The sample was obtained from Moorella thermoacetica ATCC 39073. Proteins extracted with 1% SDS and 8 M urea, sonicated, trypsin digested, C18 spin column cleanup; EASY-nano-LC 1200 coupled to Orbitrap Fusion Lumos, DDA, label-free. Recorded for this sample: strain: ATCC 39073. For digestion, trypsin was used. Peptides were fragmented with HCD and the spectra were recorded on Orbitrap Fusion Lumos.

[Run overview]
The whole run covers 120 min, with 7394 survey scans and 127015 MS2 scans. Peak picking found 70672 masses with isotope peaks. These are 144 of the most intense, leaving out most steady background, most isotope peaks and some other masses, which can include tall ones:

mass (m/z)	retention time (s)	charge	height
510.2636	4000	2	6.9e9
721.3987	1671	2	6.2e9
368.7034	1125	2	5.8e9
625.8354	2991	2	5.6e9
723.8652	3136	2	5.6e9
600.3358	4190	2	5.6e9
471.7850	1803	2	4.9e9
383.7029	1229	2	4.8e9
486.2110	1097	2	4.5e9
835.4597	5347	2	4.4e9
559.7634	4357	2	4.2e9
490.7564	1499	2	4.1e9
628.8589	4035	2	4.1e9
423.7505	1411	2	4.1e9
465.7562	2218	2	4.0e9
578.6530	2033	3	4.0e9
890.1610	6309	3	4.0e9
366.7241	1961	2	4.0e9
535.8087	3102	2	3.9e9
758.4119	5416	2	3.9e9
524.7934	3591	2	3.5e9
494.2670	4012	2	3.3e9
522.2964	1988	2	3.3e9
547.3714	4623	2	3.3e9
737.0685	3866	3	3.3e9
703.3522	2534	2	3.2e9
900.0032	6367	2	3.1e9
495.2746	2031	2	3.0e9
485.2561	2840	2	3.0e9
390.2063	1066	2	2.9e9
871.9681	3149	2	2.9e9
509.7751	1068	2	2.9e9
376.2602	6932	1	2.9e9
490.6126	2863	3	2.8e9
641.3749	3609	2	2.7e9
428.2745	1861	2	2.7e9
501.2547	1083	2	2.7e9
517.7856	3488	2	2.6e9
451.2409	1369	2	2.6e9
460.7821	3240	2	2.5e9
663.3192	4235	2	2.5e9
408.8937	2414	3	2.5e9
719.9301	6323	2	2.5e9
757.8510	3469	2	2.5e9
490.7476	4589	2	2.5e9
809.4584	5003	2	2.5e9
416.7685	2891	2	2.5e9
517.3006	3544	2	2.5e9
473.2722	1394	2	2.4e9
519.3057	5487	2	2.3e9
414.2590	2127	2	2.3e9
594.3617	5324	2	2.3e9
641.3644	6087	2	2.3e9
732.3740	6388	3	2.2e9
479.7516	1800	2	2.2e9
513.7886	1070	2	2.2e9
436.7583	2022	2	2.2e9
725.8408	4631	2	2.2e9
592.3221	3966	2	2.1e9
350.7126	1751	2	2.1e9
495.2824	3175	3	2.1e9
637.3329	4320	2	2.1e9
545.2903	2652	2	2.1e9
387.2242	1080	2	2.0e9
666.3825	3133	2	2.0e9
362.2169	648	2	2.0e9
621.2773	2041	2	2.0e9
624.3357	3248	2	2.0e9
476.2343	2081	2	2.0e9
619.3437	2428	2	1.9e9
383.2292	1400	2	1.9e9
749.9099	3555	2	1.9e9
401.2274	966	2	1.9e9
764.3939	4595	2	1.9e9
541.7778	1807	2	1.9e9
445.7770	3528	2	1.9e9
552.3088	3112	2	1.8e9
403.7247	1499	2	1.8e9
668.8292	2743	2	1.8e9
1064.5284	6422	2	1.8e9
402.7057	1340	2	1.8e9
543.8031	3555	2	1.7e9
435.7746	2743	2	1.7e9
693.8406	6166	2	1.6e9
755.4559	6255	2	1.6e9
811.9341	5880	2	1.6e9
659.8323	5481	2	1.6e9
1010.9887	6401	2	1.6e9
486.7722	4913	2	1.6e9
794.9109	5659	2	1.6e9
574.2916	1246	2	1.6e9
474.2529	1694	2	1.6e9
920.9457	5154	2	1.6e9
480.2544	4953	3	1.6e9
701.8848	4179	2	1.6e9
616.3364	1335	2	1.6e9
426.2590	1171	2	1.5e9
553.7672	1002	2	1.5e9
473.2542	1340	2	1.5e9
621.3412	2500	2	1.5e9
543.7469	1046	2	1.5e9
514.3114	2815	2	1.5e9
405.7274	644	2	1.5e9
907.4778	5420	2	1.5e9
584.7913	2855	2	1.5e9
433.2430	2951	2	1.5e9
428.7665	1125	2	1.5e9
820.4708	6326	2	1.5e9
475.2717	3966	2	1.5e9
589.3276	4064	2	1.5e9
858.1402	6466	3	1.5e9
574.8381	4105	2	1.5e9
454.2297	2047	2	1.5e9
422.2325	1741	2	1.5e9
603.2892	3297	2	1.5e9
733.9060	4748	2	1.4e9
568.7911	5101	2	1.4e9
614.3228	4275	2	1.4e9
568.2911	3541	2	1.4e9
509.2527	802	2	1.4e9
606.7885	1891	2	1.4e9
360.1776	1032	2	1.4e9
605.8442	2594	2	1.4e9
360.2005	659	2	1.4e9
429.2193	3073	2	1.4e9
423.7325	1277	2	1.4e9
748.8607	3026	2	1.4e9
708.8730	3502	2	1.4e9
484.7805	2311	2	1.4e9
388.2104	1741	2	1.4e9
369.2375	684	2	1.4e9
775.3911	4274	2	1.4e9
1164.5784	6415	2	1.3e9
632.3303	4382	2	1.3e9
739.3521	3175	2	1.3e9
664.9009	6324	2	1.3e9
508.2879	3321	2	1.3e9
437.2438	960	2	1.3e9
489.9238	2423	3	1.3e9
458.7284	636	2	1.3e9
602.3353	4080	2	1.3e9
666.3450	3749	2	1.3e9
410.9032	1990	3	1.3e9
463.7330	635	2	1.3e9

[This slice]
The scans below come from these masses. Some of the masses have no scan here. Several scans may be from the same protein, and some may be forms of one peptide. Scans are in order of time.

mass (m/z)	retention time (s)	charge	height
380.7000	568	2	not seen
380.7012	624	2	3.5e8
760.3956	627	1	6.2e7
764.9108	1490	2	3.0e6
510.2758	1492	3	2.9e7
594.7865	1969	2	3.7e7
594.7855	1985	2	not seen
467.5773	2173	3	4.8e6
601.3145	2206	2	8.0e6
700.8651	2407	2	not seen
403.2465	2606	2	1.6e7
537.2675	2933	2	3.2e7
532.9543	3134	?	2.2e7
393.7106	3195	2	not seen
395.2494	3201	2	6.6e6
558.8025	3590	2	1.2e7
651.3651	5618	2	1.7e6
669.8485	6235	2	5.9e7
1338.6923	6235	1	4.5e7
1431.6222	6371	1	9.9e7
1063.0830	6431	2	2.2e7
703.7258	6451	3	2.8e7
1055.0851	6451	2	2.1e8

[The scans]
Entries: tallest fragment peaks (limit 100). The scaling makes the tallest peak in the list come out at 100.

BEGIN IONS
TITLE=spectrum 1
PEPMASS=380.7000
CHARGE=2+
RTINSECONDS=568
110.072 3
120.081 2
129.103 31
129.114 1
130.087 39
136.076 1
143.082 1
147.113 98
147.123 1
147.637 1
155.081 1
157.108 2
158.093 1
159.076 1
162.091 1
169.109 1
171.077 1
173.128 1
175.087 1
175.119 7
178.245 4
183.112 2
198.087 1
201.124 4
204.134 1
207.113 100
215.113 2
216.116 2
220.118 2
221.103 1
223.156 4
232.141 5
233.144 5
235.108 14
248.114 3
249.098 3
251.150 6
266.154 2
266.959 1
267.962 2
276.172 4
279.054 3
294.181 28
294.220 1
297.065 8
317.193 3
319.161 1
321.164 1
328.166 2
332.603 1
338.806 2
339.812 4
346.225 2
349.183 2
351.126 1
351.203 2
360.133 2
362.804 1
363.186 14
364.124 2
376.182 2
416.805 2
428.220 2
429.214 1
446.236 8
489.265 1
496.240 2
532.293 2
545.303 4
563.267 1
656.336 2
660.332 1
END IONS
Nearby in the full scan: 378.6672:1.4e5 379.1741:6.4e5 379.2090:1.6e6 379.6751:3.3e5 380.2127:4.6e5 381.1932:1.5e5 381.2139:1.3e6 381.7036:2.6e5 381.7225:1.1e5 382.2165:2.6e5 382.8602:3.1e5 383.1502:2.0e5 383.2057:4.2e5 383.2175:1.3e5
Peptide call: NTVEAAR
Posterior probability: 90%
Next best: none
Protein: Bifunctional protein FolD (folD, Q2RIB4)
Matched peaks:
446.236: y(4)
175.119: y(1)
545.303: y(5)
317.193: y(3)
157.108: y(1)-H2O
428.220: y(4)-H2O
429.214: y(4)-NH3
129.114: imm. R
158.093: y(1)-NH3
198.087: b(2)-H2O

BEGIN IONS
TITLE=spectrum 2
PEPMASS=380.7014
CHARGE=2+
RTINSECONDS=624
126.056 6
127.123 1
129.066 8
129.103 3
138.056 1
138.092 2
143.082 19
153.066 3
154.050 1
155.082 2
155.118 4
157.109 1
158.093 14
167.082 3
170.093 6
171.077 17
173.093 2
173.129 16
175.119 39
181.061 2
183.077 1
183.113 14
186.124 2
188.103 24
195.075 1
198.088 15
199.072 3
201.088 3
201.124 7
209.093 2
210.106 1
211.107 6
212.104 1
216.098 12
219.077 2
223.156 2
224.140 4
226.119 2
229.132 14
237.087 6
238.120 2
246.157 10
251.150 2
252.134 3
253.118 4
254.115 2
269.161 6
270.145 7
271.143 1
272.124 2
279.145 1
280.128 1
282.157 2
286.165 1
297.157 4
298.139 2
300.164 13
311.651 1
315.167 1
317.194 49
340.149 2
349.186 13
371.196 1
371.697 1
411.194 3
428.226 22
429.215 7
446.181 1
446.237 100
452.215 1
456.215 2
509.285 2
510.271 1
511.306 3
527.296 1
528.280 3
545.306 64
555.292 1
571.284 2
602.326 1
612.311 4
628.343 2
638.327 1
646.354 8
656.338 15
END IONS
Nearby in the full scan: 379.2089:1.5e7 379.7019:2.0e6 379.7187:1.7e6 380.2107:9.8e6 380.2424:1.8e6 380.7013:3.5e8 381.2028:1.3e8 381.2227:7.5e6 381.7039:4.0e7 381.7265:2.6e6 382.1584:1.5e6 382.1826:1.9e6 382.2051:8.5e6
The same precursor as scan 1. The peaks in common include that scan's y(1), y(3), y(4) and y(5).
Peptide call: NTVEAAR
Posterior probability: 99%
Next best: none
Protein: Bifunctional protein FolD (folD, Q2RIB4)
Matched peaks:
446.237: y(4)
545.306: y(5)
317.194: y(3)
175.119: y(1)
188.103: a(2)
428.226: y(4)-H2O
143.082: internal AA
173.129: internal TV-CO
198.088: b(2)-H2O
183.113: internal TV-H2O
158.093: y(1)-NH3
229.132: y(2)-NH3
300.164: y(3)-NH3
216.098: b(2)
246.157: y(2)
646.354: y(6)
429.215: y(4)-NH3
201.124: internal TV
297.157: b(3)-H2O
201.088: internal EA
528.280: y(5)-NH3
199.072: b(2)-NH3
628.343: y(6)-H2O
254.115: internal EAA-H2O
173.093: internal EA-CO
298.139: b(3)-NH3
272.124: internal EAA
157.109: y(1)-H2O
183.077: internal EA-H2O
371.697: prec-H2O 2+
371.196: internal VEAA
527.296: y(5)-H2O
315.167: b(3)

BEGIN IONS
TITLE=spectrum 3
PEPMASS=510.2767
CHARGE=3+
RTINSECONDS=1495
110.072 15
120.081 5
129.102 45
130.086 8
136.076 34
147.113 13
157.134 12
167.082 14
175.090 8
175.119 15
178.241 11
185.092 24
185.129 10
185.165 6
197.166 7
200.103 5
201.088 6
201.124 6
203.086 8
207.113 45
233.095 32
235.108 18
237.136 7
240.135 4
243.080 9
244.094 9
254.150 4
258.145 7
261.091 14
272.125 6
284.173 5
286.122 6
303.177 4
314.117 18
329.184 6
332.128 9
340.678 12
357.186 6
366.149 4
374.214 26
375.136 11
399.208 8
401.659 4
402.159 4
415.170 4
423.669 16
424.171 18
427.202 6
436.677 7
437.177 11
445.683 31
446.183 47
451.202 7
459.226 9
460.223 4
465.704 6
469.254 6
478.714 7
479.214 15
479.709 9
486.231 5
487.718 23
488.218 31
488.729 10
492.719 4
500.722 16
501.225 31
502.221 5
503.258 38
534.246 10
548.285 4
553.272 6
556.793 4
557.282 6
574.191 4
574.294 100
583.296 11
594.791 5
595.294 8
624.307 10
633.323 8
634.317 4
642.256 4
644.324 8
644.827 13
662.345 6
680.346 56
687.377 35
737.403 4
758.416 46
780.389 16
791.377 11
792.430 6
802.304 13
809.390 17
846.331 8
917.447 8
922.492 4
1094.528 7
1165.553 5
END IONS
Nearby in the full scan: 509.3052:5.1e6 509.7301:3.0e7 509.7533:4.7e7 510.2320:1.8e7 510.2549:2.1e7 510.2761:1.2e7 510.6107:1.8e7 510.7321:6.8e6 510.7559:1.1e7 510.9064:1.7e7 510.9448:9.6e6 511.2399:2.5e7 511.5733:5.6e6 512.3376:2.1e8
Peptide call: KLVGDVHFESAAQK
Posterior probability: 90%
Next best: none
Protein: Bifunctional protein FolD (folD, Q2RIB4)
Matched peaks:
129.102: y(1)-H2O
780.389: y(7)
110.072: imm. H
147.113: y(1)
644.827: y(12) 2+ iso1
583.296: b(11)-H2O 2+
459.226: y(8) 2+
130.086: y(1)-NH3
644.324: y(12) 2+
633.323: y(6)
917.447: y(8)
258.145: y(2)-NH3
329.184: y(3)-NH3
594.791: y(11) 2+
120.081: imm. F
548.285: b(10)-NH3 2+
556.793: b(10) 2+
Apparently also in the isolation window: EMALAEAQR (2+), giving y(1) 175.119, b(2) 261.091, y(2) 303.177, b(3) 332.128, y(3) 374.214, y(4) 503.258, y(5) 574.294, y(6) 687.377, y(7) 758.416

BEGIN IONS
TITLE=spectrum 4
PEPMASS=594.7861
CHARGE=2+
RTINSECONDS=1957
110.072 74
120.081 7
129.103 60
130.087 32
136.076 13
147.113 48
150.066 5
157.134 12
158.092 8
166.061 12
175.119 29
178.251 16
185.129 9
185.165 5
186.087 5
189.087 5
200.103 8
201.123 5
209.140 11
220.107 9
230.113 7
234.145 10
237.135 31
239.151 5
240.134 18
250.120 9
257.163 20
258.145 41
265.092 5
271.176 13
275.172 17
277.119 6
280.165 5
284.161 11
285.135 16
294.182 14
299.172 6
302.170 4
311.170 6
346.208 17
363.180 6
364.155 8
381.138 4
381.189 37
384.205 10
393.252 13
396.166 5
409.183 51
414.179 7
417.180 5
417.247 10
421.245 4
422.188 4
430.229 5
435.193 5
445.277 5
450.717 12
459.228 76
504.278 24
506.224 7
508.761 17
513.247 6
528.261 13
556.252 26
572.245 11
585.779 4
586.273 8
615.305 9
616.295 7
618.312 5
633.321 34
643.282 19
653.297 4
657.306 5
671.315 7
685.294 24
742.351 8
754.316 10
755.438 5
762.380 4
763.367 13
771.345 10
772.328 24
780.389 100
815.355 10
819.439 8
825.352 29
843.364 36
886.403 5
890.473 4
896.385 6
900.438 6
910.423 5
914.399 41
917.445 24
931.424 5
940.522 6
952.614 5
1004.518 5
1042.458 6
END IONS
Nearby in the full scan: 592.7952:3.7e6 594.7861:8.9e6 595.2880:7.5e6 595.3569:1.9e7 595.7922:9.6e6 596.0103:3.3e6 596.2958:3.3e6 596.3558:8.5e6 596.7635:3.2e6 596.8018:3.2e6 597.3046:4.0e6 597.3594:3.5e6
Compared with scan 3, the neutral mass is about 340.25 Da lighter. Shared peaks include scan 3's y(1), y(6), y(7), y(8) and y(8) 2+.
Peptide call: GDVHFESAAQK
Posterior probability: 99%
Next best: none
Protein: Bifunctional protein FolD (folD, Q2RIB4)
Matched peaks:
780.389: y(7)
459.228: y(8) 2+
110.072: imm. H
129.103: y(1)-H2O
409.183: b(4)
147.113: y(1)
258.145: y(2)-NH3
914.399: b(9)
381.189: a(4)
843.364: b(8)
633.321: y(6)
130.087: y(1)-NH3
237.135: internal VH
825.352: b(8)-H2O
556.252: b(5)
917.445: y(8)
504.278: y(5)
772.328: b(7)
685.294: b(6)
257.163: y(2)-H2O
275.172: y(2)
346.208: y(3)
508.761: y(9) 2+
285.135: internal HF
763.367: y(7)-NH3
450.717: y(8)-NH3 2+
209.140: internal VH-CO
754.316: b(7)-H2O
417.247: y(4)
384.205: internal VHF
615.305: y(6)-H2O
586.273: prec-NH3 2+
200.103: internal AQ
616.295: y(6)-NH3
120.081: imm. F
230.113: internal SAA
414.179: internal HFE
513.247: internal VHFE
277.119: internal FE
1042.458: b(10)
896.385: b(9)-H2O
886.403: a(9)
396.166: internal HFE-H2O
422.188: b(8) 2+
585.779: prec-H2O 2+
762.380: y(7)-H2O

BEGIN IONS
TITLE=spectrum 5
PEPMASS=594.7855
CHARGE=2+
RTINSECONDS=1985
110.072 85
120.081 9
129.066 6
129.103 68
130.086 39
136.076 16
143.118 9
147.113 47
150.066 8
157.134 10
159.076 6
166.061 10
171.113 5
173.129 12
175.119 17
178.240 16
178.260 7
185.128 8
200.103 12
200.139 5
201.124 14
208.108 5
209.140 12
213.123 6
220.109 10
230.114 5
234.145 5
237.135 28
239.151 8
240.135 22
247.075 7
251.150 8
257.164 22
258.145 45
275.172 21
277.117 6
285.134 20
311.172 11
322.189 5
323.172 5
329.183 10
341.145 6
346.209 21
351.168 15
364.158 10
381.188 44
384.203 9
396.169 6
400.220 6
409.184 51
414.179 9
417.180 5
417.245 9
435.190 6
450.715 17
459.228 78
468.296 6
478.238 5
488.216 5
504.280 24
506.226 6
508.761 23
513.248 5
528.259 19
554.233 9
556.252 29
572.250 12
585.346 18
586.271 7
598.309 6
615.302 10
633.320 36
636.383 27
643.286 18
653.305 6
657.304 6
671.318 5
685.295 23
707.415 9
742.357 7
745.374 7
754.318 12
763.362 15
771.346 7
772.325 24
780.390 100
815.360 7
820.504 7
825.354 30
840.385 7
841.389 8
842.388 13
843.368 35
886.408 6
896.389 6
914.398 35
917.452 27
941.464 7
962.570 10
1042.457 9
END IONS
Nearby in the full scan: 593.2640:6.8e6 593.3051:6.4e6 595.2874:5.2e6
The same precursor as scan 4 and at about the same time. Shared peaks include scan 4's y(3), y(4), y(5), y(6), y(7), y(8), y(8) 2+ and y(9) 2+.
Peptide call: GDVHFESAAQK
Posterior probability: 99%
Next best: none
Protein: Bifunctional protein FolD (folD, Q2RIB4)
Matched peaks:
780.390: y(7)
110.072: imm. H
459.228: y(8) 2+
129.103: y(1)-H2O
409.184: b(4)
147.113: y(1)
258.145: y(2)-NH3
381.188: a(4)
130.086: y(1)-NH3
633.320: y(6)
843.368: b(8)
914.398: b(9)
825.354: b(8)-H2O
556.252: b(5)
237.135: internal VH
917.452: y(8)
504.280: y(5)
772.325: b(7)
508.761: y(9) 2+
685.295: b(6)
275.172: y(2)
346.209: y(3)
285.134: internal HF
528.259: a(5)
450.715: y(8)-NH3 2+
763.362: y(7)-NH3
200.103: internal AQ
754.318: b(7)-H2O
209.140: internal VH-CO
329.183: y(3)-NH3
384.203: internal VHF
414.179: internal HFE
1042.457: b(10)
120.081: imm. F
417.245: y(4)
586.271: prec-NH3 2+
657.304: a(6)
896.389: b(9)-H2O
435.190: internal FESA
396.169: internal HFE-H2O
277.117: internal FE
159.076: internal SA
886.408: a(9)
400.220: y(4)-NH3
230.114: internal SAA
513.248: internal VHFE

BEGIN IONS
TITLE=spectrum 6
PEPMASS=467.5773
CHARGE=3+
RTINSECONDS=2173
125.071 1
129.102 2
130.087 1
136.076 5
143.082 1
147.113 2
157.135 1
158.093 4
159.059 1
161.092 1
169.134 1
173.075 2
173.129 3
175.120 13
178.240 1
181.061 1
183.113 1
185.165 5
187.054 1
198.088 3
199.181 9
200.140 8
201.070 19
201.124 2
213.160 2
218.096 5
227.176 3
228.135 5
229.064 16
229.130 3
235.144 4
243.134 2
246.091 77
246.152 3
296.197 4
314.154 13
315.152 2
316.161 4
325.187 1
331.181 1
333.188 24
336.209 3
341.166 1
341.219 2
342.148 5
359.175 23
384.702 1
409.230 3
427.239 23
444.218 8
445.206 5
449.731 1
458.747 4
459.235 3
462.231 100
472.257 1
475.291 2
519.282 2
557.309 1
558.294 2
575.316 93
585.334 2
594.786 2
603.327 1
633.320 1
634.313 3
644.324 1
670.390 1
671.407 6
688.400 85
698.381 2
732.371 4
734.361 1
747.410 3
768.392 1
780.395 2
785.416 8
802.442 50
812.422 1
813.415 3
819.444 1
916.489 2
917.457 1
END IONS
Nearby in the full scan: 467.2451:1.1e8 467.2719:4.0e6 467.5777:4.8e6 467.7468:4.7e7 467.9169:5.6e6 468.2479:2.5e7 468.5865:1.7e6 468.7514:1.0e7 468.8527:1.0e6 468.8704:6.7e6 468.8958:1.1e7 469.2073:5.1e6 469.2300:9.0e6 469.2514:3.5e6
Compared with scan 3, the neutral mass is about 128.10 Da lighter. Shared peaks include scan 3's y(1), y(6), y(7), y(8), y(8) 2+, y(11) 2+ and y(12) 2+.
Peptide call: LVGDVHFESAAQK
Posterior probability: 90%
Next best: none
Protein: Bifunctional protein FolD (folD, Q2RIB4)
Matched peaks:
185.165: a(2)
459.235: y(8) 2+
147.113: y(1)
780.395: y(7)
594.786: y(11) 2+
129.102: y(1)-H2O
213.160: b(2)
603.327: b(6)-H2O
130.087: y(1)-NH3
768.392: b(7)
633.320: y(6)
384.702: b(7) 2+
917.457: y(8)
644.324: y(12) 2+
Apparently also in the isolation window: MNLIESAR (2+), giving y(1) 175.120, b(2) 246.091, y(3) 333.188, b(3) 359.175, y(4) 462.231, b(4) 472.257, y(5) 575.316, y(6) 688.400, y(7) 802.442

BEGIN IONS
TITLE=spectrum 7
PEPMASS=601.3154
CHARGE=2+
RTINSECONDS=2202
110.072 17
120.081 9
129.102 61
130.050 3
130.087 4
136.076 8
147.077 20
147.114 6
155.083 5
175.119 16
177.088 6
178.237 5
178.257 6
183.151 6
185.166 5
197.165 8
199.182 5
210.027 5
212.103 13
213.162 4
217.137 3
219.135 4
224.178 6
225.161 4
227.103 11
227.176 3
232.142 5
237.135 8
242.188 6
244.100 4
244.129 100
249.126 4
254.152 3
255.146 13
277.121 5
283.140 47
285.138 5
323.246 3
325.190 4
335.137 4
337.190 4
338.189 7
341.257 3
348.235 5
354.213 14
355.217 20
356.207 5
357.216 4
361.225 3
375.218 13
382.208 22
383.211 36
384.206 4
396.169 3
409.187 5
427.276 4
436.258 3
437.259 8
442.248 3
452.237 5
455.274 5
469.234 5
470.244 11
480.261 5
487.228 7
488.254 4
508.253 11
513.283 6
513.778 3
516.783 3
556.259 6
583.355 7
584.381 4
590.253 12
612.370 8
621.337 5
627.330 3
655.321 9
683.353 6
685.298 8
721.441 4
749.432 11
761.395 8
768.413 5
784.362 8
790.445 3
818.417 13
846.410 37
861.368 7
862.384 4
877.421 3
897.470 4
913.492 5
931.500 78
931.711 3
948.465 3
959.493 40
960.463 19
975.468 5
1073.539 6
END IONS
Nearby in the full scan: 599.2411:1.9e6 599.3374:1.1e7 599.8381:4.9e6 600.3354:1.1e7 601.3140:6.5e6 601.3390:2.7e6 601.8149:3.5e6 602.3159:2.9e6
Peptide call: KLVGDVHFESA
Posterior probability: 60%
Next best: none
Protein: Bifunctional protein FolD (folD, Q2RIB4), if the peptide is right
Matched peaks:
110.072: imm. H
375.218: b(7) 2+
590.253: y(5)
749.432: b(7)
120.081: imm. F
612.370: b(6)
861.368: y(8)
224.178: b(2)-H2O
1073.539: y(10)
513.283: b(9) 2+
177.088: y(2)
242.188: b(2)
721.441: a(7)
225.161: b(2)-NH3
584.381: a(6)
323.246: b(3)-H2O
341.257: b(3)

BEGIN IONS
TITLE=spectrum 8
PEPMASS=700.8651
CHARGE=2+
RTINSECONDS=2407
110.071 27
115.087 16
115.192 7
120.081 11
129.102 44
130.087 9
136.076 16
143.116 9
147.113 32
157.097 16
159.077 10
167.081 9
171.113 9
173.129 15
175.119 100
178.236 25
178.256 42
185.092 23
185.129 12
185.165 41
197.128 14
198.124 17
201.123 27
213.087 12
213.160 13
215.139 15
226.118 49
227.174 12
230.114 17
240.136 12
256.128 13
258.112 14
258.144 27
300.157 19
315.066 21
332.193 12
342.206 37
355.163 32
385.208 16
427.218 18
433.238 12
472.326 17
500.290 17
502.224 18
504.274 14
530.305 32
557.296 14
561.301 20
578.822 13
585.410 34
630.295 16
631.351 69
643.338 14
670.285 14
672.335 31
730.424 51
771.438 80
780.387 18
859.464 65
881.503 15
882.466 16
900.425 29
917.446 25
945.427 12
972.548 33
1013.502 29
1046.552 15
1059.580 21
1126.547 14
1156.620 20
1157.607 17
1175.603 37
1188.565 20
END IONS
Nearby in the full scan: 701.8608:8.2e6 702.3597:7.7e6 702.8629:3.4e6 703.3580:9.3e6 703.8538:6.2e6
The same neutral mass as scan 6, at another charge, but 4 min later. Recurring here: that scan's b(2), y(1), y(7) and y(8).
Peptide call: LVGDVHFESAAQK
Posterior probability: 95%
Next best: none
Protein: Bifunctional protein FolD (folD, Q2RIB4)
Matched peaks:
129.102: y(1)-H2O
185.165: a(2)
147.113: y(1)
900.425: y(8)-NH3
110.071: imm. H
258.144: y(2)-NH3
917.446: y(8)
1188.565: y(11)
780.387: y(7)
385.208: b(4)
1126.547: b(11)
504.274: y(5)
213.160: b(2)
120.081: imm. F
130.087: y(1)-NH3
Apparently also in the isolation window: PQEFQPLGATGQK (2+), giving b(2) 226.118, y(3) 332.193, b(3) 355.163, y(4) 433.238, y(6) 561.301, y(8) 771.438, y(11) 1175.603

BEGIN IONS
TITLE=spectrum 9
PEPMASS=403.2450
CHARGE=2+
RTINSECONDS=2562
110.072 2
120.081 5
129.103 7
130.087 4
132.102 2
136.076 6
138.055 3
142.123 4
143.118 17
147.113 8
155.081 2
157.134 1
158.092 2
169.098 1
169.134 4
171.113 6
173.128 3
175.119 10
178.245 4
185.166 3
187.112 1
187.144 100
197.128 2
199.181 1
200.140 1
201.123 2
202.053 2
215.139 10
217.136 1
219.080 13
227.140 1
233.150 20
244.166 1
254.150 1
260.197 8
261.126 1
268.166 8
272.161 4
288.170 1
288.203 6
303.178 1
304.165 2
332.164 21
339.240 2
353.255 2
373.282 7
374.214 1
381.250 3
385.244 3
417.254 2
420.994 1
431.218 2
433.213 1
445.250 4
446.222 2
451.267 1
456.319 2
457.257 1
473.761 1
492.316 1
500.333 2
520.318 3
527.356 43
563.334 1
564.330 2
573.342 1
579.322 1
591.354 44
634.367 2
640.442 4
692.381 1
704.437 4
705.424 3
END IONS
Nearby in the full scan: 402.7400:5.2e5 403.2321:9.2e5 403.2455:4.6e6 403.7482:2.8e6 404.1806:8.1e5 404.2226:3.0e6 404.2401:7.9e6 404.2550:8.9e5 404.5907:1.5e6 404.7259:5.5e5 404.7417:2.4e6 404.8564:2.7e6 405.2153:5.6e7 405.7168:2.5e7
Peptide call: TIAM[Oxidation]LLK
Posterior probability: 99%
Next best: none
Protein: Bifunctional protein FolD (folD, Q2RIB4)
Matched peaks:
187.144: a(2)
591.354: y(5)
527.356: y(5)-CH4SO
332.164: internal IAM[Oxidation]
219.080: internal AM[Oxidation]
215.139: b(2)
268.166: b(3)-H2O
260.197: y(2)
147.113: y(1)
129.103: y(1)-H2O
373.282: y(3)
640.442: y(6)-CH4SO
130.087: y(1)-NH3
445.250: internal IAM[Oxidation]L
704.437: y(6)
520.318: y(4)
456.319: y(4)-CH4SO
197.128: b(2)-H2O
433.213: b(4)
374.214: internal M[Oxidation]LL
261.126: internal M[Oxidation]L

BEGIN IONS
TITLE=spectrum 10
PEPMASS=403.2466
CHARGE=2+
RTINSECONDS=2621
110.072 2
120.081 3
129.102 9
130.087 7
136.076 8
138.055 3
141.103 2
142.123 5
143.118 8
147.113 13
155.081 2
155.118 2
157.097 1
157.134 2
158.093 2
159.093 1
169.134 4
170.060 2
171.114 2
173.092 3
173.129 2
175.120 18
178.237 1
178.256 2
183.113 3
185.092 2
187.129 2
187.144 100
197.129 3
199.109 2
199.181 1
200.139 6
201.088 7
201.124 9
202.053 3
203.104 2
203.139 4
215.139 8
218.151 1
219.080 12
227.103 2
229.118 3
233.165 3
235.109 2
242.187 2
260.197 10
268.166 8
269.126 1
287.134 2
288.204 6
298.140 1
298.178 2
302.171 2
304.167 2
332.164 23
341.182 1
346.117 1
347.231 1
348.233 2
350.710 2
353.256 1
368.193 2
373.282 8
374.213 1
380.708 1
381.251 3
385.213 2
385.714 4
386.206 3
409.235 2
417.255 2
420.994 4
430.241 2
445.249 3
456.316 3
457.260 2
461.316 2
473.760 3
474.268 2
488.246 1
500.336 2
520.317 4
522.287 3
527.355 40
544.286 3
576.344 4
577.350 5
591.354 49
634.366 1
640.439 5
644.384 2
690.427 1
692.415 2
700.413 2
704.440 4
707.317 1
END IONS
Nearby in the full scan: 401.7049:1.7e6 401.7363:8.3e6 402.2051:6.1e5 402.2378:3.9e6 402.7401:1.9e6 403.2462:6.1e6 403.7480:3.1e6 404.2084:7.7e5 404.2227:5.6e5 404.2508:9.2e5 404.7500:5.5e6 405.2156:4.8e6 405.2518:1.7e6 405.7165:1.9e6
The same precursor as scan 9. The peaks in common include that scan's b(2), y(1), y(2), y(3), y(4), y(5) and y(6).
Peptide call: TIAM[Oxidation]LLK
Posterior probability: 99%
Next best: none
Protein: Bifunctional protein FolD (folD, Q2RIB4)
Matched peaks:
187.144: a(2)
591.354: y(5)
527.355: y(5)-CH4SO
332.164: internal IAM[Oxidation]
147.113: y(1)
219.080: internal AM[Oxidation]
260.197: y(2)
129.102: y(1)-H2O
373.282: y(3)
268.166: b(3)-H2O
215.139: b(2)
130.087: y(1)-NH3
640.439: y(6)-CH4SO
520.317: y(4)
704.440: y(6)
445.249: internal IAM[Oxidation]L
456.316: y(4)-CH4SO
197.129: b(2)-H2O
242.187: y(2)-H2O
374.213: internal M[Oxidation]LL

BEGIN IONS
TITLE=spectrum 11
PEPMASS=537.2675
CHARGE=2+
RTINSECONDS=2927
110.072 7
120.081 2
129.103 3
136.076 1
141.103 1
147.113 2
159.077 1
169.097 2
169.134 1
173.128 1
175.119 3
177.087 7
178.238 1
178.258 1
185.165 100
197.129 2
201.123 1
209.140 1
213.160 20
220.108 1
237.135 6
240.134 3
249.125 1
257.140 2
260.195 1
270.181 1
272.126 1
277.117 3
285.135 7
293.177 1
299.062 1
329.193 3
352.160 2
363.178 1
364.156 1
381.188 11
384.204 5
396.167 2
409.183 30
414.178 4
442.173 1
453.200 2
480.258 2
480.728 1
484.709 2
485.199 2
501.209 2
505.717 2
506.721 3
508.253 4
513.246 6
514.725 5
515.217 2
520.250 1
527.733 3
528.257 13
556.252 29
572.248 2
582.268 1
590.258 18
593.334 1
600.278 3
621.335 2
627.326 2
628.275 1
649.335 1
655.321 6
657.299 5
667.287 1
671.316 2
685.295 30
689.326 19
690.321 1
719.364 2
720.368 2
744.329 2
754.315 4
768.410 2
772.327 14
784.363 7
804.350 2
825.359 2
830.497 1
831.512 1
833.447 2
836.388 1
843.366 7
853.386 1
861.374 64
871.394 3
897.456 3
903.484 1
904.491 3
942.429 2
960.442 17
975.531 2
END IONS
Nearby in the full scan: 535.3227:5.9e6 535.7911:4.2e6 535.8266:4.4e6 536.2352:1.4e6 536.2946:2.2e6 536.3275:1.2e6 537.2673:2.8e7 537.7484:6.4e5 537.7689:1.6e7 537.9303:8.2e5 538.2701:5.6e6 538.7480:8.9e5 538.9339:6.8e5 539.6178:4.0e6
Relative to scan 6, this peptide measures about 327.19 Da lighter. Recurring here: that scan's b(2) and b(7). Shifted by that mass, divided by the ion's charge: scan 6's y(7) to 453.200 (y(4) here), y(8) to 590.258 (y(5) here), y(12) 2+ to 480.728 (y(9) 2+ here).
Peptide call: LVGDVHFESA
Posterior probability: 99%
Next best: none
Protein: Bifunctional protein FolD (folD, Q2RIB4)
Matched peaks:
185.165: a(2)
861.374: y(8)
409.183: internal GDVH
213.160: b(2)
689.326: y(6)
590.258: y(5)
960.442: y(9)
528.257: prec-H2O 2+
177.087: y(2)
843.366: y(8)-H2O
285.135: internal HF
110.072: imm. H
237.135: internal VH
513.246: internal VHFE
384.204: internal VHF
414.178: internal HFE
897.456: b(8)
277.117: internal FE
804.350: y(7)
396.167: internal HFE-H2O
453.200: y(4)
572.248: y(5)-H2O
120.081: imm. F
671.316: y(6)-H2O
621.335: b(6)
942.429: y(9)-H2O
257.140: internal HF-CO
768.410: b(7)
352.160: internal DVH
501.209: internal HFES
480.728: y(9) 2+
159.077: y(2)-H2O
209.140: internal VH-CO
272.126: internal VGD
249.125: internal FE-CO
270.181: b(3)

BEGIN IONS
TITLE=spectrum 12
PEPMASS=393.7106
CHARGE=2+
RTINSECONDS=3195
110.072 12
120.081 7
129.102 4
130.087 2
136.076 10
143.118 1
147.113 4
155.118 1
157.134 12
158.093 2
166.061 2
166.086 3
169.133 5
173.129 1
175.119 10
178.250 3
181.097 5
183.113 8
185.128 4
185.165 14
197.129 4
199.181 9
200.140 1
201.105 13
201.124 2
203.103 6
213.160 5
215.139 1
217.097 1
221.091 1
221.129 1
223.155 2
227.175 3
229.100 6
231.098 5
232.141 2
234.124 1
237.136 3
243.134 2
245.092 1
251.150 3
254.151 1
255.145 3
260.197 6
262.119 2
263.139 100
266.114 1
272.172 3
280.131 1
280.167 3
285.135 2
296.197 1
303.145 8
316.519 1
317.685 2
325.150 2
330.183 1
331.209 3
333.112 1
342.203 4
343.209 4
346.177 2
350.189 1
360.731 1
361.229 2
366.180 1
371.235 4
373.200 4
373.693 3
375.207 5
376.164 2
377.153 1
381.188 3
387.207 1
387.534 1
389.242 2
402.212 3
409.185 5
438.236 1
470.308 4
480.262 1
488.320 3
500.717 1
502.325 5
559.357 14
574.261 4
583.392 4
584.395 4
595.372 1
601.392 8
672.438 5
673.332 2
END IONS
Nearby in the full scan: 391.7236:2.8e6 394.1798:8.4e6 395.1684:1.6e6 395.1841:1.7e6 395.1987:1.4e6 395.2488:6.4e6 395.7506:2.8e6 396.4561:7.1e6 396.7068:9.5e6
Relative to scan 11, the neutral mass is about 287.11 Da lighter. Shared peaks include scan 11's b(2). Moved by the same mass: scan 11's y(4) to 166.086 (y(1) here), y(5) to 303.145 (y(2) here), y(6) to 402.212 (y(3) here), y(8) to 574.261 (y(5) here), y(9) to 673.332 (y(6) here).
Peptide call: LVGDVHF
Posterior probability: 65%
Next best: none
Protein: Bifunctional protein FolD (folD, Q2RIB4), if the peptide is right
Matched peaks:
185.165: a(2)
110.072: imm. H
303.145: y(2)
120.081: imm. F
213.160: b(2)
574.261: y(5)
166.086: y(1)
402.212: y(3)
673.332: y(6)
285.135: y(2)-H2O

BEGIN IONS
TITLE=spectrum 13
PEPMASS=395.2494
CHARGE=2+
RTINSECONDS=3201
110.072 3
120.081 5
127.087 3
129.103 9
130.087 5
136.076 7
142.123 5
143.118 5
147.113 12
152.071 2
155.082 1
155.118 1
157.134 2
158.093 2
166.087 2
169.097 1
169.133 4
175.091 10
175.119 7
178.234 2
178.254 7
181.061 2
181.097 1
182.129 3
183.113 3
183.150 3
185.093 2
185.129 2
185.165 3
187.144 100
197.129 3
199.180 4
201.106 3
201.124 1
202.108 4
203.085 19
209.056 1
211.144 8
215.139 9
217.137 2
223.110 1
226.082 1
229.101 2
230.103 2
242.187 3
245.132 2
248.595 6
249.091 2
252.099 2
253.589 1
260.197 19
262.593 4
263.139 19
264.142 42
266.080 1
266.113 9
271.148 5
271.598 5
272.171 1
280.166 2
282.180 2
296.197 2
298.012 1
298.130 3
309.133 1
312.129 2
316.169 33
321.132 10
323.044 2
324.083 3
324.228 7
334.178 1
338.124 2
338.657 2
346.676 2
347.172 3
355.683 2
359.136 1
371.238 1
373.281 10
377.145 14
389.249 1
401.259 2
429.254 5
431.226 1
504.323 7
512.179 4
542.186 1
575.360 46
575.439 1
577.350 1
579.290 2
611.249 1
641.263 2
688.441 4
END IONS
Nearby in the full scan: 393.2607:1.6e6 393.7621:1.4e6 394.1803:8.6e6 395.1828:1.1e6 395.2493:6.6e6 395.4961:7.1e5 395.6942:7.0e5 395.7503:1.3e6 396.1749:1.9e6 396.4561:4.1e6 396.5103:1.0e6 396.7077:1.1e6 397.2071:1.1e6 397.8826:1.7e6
Compared with scan 9, the neutral mass is about 15.99 Da lighter. Recurring here: scan 9's b(2), y(1), y(2) and y(3). Shifted by that mass: scan 9's y(4) to 504.323, y(5) to 575.360, y(6) to 688.441.
Peptide call: TIAMLLK
Posterior probability: 99%
Next best: none
Protein: Bifunctional protein FolD (folD, Q2RIB4)
Matched peaks:
187.144: a(2)
575.360: y(5)
316.169: internal IAM
260.197: y(2)
147.113: y(1)
373.281: y(3)
129.103: y(1)-H2O
215.139: b(2)
504.323: y(4)
130.087: y(1)-NH3
429.254: internal IAML
688.441: y(6)
197.129: b(2)-H2O
242.187: y(2)-H2O

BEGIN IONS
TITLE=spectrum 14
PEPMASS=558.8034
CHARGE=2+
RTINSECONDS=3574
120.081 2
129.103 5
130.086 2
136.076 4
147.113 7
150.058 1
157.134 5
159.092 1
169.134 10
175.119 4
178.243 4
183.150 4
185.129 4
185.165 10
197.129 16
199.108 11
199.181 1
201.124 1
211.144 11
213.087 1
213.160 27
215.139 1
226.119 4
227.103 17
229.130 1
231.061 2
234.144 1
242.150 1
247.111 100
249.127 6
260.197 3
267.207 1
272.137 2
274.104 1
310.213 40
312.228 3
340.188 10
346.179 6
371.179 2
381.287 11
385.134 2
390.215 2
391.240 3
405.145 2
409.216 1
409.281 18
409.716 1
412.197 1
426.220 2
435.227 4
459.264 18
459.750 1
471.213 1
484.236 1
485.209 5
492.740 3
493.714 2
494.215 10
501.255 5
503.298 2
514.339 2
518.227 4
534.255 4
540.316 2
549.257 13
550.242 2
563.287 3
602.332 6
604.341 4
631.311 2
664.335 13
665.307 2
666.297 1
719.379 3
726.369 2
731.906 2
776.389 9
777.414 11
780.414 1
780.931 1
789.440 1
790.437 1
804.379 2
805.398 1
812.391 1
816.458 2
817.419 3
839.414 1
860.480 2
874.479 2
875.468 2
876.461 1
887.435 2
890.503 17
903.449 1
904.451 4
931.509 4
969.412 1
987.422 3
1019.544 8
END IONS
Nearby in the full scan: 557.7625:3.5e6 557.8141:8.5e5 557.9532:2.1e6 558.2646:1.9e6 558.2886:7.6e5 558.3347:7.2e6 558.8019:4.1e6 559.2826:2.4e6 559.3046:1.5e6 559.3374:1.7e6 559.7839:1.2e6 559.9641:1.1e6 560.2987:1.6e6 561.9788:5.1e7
Peptide call: PELITGDMIK
Posterior probability: 99%
Next best: none
Protein: Bifunctional protein FolD (folD, Q2RIB4)
Matched peaks:
227.103: b(2)
890.503: y(8)
664.335: y(6)
777.414: y(7)
199.108: a(2)
340.188: b(3)
1019.544: y(9)
147.113: y(1)
129.103: y(1)-H2O
563.287: y(5)
260.197: y(2)
391.240: y(3)
130.086: y(1)-NH3
726.369: b(7)

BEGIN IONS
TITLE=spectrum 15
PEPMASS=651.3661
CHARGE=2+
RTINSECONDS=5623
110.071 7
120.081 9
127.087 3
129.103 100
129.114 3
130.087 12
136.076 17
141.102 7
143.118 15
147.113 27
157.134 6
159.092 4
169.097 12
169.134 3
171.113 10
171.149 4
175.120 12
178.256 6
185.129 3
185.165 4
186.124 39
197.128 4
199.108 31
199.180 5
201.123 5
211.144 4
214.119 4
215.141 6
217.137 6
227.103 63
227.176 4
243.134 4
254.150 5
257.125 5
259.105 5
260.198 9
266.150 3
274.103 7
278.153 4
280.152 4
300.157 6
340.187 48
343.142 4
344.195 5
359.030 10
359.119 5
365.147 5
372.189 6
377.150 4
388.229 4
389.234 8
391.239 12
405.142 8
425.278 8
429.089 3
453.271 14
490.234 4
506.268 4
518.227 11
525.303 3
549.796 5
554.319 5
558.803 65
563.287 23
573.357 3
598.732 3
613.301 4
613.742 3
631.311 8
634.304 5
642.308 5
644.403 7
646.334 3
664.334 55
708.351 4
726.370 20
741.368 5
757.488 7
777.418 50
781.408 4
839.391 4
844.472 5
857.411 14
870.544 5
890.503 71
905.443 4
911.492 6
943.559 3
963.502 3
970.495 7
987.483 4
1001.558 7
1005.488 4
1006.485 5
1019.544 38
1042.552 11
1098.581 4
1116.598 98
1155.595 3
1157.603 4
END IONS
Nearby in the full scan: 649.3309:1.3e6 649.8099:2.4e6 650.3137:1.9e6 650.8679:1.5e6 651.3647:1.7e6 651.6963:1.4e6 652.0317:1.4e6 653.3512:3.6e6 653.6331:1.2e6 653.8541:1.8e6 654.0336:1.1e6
Relative to scan 14, this peptide measures about 185.13 Da heavier. Shared peaks include that scan's y(1), y(2), y(3), y(5), y(6), y(7), y(8) and y(9). Moved by the same mass: that scan's b(3) to 525.303 (b(5) here), b(7) to 911.492 (b(9) here).
Peptide call: GKPELITGDMIK
Posterior probability: 90%
Next best: none
Protein: Bifunctional protein FolD (folD, Q2RIB4)
Matched peaks:
129.103: y(1)-H2O
1116.598: y(10)
890.503: y(8)
558.803: y(10) 2+
227.103: internal PE
664.334: y(6)
777.418: y(7)
340.187: internal PEL
186.124: b(2)
1019.544: y(9)
199.108: internal PE-CO
147.113: y(1)
563.287: y(5)
453.271: internal PELI
130.087: y(1)-NH3
169.097: b(2)-NH3
391.239: y(3)
260.198: y(2)
405.142: internal TGDM
274.103: internal TGD
215.141: internal IT
911.492: b(9)
554.319: internal PELIT
549.796: y(10)-H2O 2+
199.180: internal LI-CO
1098.581: y(10)-H2O
197.128: internal IT-H2O
227.176: internal LI
506.268: y(4)
243.134: internal EL
525.303: b(5)
266.150: b(3)-NH3

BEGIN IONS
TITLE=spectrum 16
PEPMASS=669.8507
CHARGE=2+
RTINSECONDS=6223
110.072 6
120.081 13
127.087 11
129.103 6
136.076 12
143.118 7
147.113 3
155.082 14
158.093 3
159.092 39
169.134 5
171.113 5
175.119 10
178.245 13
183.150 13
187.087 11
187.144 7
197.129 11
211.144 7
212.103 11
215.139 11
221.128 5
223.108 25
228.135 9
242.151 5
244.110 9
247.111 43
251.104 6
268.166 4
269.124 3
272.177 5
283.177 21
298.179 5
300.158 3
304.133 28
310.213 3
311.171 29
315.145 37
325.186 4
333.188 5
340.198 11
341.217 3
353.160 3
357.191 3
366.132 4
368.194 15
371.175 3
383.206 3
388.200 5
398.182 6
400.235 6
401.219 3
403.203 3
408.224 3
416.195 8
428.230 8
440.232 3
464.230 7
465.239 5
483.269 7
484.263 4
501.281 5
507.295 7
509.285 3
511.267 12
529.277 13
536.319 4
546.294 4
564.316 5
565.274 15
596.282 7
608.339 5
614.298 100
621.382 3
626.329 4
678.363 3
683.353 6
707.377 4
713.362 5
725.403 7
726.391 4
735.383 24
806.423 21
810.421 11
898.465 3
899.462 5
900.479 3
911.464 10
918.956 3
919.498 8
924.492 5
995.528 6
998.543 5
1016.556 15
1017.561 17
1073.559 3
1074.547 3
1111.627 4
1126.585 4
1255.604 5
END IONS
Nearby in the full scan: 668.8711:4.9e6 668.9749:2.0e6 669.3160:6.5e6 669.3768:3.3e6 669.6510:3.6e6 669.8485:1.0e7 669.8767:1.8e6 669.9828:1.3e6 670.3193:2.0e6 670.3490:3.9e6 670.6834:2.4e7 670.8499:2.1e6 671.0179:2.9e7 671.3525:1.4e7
Peptide call: AGWITPVPGGVGPM
Posterior probability: 99%
Next best: none
Protein: Bifunctional protein FolD (folD, Q2RIB4)
Matched peaks:
614.298: y(7)
247.111: y(2)
159.092: imm. W
315.145: b(3)
311.171: internal VPGG
304.133: y(3)
1017.561: b(11)-H2O
368.194: internal PGGVG
529.277: b(5)
511.267: b(5)-H2O
810.421: y(9)
212.103: internal PGG
911.464: y(10)
428.230: b(4)
507.295: internal PVPGGV
725.403: b(7)
400.235: a(4)
501.281: a(5)
713.362: y(8)
298.179: internal TPV
626.329: b(6)
403.203: y(4)
383.206: internal WIT-H2O
401.219: internal WIT
408.224: internal PVPGG
357.191: internal GWI

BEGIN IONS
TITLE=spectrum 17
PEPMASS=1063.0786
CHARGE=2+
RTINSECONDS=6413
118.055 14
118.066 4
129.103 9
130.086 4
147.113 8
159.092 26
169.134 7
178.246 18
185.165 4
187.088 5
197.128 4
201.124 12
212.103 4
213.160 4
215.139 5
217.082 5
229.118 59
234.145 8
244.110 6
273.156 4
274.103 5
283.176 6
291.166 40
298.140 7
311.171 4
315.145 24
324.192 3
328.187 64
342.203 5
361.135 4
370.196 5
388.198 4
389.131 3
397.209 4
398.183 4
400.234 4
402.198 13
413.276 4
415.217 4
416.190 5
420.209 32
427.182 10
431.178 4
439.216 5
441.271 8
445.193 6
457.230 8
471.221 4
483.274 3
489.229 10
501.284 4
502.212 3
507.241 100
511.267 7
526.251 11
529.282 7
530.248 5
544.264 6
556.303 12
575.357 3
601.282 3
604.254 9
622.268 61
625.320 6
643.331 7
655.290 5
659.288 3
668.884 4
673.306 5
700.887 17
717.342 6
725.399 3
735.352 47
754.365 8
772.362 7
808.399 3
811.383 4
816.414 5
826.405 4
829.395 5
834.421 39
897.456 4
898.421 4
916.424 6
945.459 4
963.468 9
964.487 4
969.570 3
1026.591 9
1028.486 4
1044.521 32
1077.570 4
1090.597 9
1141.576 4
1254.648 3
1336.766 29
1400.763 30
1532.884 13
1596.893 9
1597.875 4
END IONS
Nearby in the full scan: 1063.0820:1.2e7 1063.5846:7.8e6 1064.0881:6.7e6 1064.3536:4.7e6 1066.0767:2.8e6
Compared with scan 16, the neutral mass is about 786.46 Da heavier. The peaks in common include scan 16's b(3), b(5) and b(7). Shifted by that mass: scan 16's y(3) to 1090.597 (y(10) here), y(7) to 1400.763 (y(14) here), y(9) to 1596.893 (y(16) here).
Peptide call: AGWITPVPGGVGPM[Oxidation]TIAMLLK
Posterior probability: 75%
Next best: AGWITPVPGGVGPMTIAM[Oxidation]LLK [10%]
These differ only in where the modification sits.
Protein: Bifunctional protein FolD (folD, Q2RIB4)
Matched peaks under the best match:
1400.763: y(14)
1336.766: y(14)-CH4SO
159.092: imm. W
315.145: b(3)
700.887: y(14) 2+
1532.884: y(16)-CH4SO
129.103: y(1)-H2O
1596.893: y(16)
1090.597: y(10)
147.113: y(1)
511.267: b(5)-H2O
529.282: b(5)
668.884: y(14)-CH4SO 2+
501.284: a(5)
130.086: y(1)-NH3
575.357: y(5)
725.399: b(7)

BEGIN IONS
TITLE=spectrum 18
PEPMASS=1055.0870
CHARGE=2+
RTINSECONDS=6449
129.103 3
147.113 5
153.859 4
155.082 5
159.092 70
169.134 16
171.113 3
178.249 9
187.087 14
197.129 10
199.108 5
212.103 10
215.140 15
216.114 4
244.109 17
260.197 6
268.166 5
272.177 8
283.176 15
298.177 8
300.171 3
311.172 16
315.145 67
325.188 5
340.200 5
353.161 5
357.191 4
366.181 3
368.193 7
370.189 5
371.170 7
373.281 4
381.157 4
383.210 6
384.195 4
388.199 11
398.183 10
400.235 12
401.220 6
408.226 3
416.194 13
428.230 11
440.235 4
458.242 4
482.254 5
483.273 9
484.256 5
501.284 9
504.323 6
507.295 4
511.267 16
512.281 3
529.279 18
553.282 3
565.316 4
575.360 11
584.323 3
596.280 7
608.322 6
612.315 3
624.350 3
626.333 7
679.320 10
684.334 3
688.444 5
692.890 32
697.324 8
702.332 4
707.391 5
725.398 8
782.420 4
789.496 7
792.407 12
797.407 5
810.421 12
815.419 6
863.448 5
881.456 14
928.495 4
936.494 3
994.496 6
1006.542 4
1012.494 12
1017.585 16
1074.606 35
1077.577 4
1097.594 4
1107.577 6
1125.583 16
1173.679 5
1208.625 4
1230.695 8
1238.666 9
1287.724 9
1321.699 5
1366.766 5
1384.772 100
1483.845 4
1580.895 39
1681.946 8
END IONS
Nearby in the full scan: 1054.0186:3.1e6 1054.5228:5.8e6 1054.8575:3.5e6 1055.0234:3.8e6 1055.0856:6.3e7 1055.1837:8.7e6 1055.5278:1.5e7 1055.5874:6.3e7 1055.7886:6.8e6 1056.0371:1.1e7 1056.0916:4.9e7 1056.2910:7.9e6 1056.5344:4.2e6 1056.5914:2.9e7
Relative to scan 16, the neutral mass is about 770.47 Da heavier. Shared peaks include scan 16's b(3), b(4), b(5), b(6) and b(7). Shifted by that mass: scan 16's y(2) to 1017.585 (y(9) here), y(3) to 1074.606 (y(10) here), y(4) to 1173.679 (y(11) here), y(7) to 1384.772 (y(14) here), y(8) to 1483.845 (y(15) here).
Peptide call: AGWITPVPGGVGPMTIAMLLK
Posterior probability: 99%
Next best: none
Protein: Bifunctional protein FolD (folD, Q2RIB4)
Matched peaks:
1384.772: y(14)
159.092: imm. W
315.145: b(3)
1580.895: y(16)
1074.606: y(10)
692.890: y(14) 2+
529.279: b(5)
244.109: internal GW
511.267: b(5)-H2O
311.172: internal VPGG
1017.585: y(9)
169.134: internal PV-CO
215.140: internal IT
400.235: a(4)
428.230: b(4)
575.360: y(5)
212.103: internal PGG
197.129: internal PV
1287.724: y(13)
501.284: a(5)
272.177: internal WI-CO
1230.695: y(12)
1681.946: y(17)
725.398: b(7)
298.177: internal TPV
368.193: internal PGGVG
789.496: y(7)
626.333: b(6)
383.210: internal WIT-H2O
260.197: y(2)
504.323: y(4)
608.322: b(6)-H2O
401.220: internal WIT
199.108: internal TP
1173.679: y(11)
707.391: b(7)-H2O
688.444: y(6)
155.082: internal PG
147.113: y(1)
1366.766: y(14)-H2O
373.281: y(3)
216.114: internal GW-CO
1483.845: y(15)
458.242: internal GWIT
357.191: internal GWI
507.295: internal PVPGGV
129.103: y(1)-H2O
171.113: internal TP-CO
408.226: internal PVPGG
936.494: b(10)
300.171: internal WI

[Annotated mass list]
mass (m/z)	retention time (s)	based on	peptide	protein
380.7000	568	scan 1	NTVEAAR	folD
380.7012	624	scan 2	NTVEAAR	folD
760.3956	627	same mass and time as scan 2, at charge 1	NTVEAAR	folD
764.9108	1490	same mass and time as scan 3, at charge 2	KLVGDVHFESAAQK	folD
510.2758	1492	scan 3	KLVGDVHFESAAQK	folD
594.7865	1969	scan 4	GDVHFESAAQK	folD
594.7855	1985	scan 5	GDVHFESAAQK	folD
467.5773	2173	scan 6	LVGDVHFESAAQK	folD
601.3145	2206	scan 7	KLVGDVHFESA (uncertain)	folD, if the peptide is right
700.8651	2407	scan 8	LVGDVHFESAAQK	folD
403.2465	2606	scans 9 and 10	TIAM[Oxidation]LLK	folD
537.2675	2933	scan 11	LVGDVHFESA	folD
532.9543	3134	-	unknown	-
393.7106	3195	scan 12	LVGDVHF (uncertain)	folD, if the peptide is right
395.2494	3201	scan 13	TIAMLLK	folD
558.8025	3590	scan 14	PELITGDMIK	folD
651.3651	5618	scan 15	GKPELITGDMIK	folD
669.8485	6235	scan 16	AGWITPVPGGVGPM	folD
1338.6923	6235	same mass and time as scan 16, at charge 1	AGWITPVPGGVGPM	folD
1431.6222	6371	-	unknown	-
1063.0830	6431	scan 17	AGWITPVPGGVGPM[Oxidation]TIAMLLK (site uncertain)	folD
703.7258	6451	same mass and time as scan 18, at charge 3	AGWITPVPGGVGPMTIAMLLK	folD
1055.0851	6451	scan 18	AGWITPVPGGVGPMTIAMLLK	folD

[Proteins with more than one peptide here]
- Scans 1, 2, 3, 4, 5, 6, 8, 9, 10, 11, 13, 14, 15, 16, 17 and 18: 10 peptides of Bifunctional protein FolD (folD, Q2RIB4). These scans cover residues 210-221 and 238-279 of its 280 residues. Scans 7 and 12 may belong here too.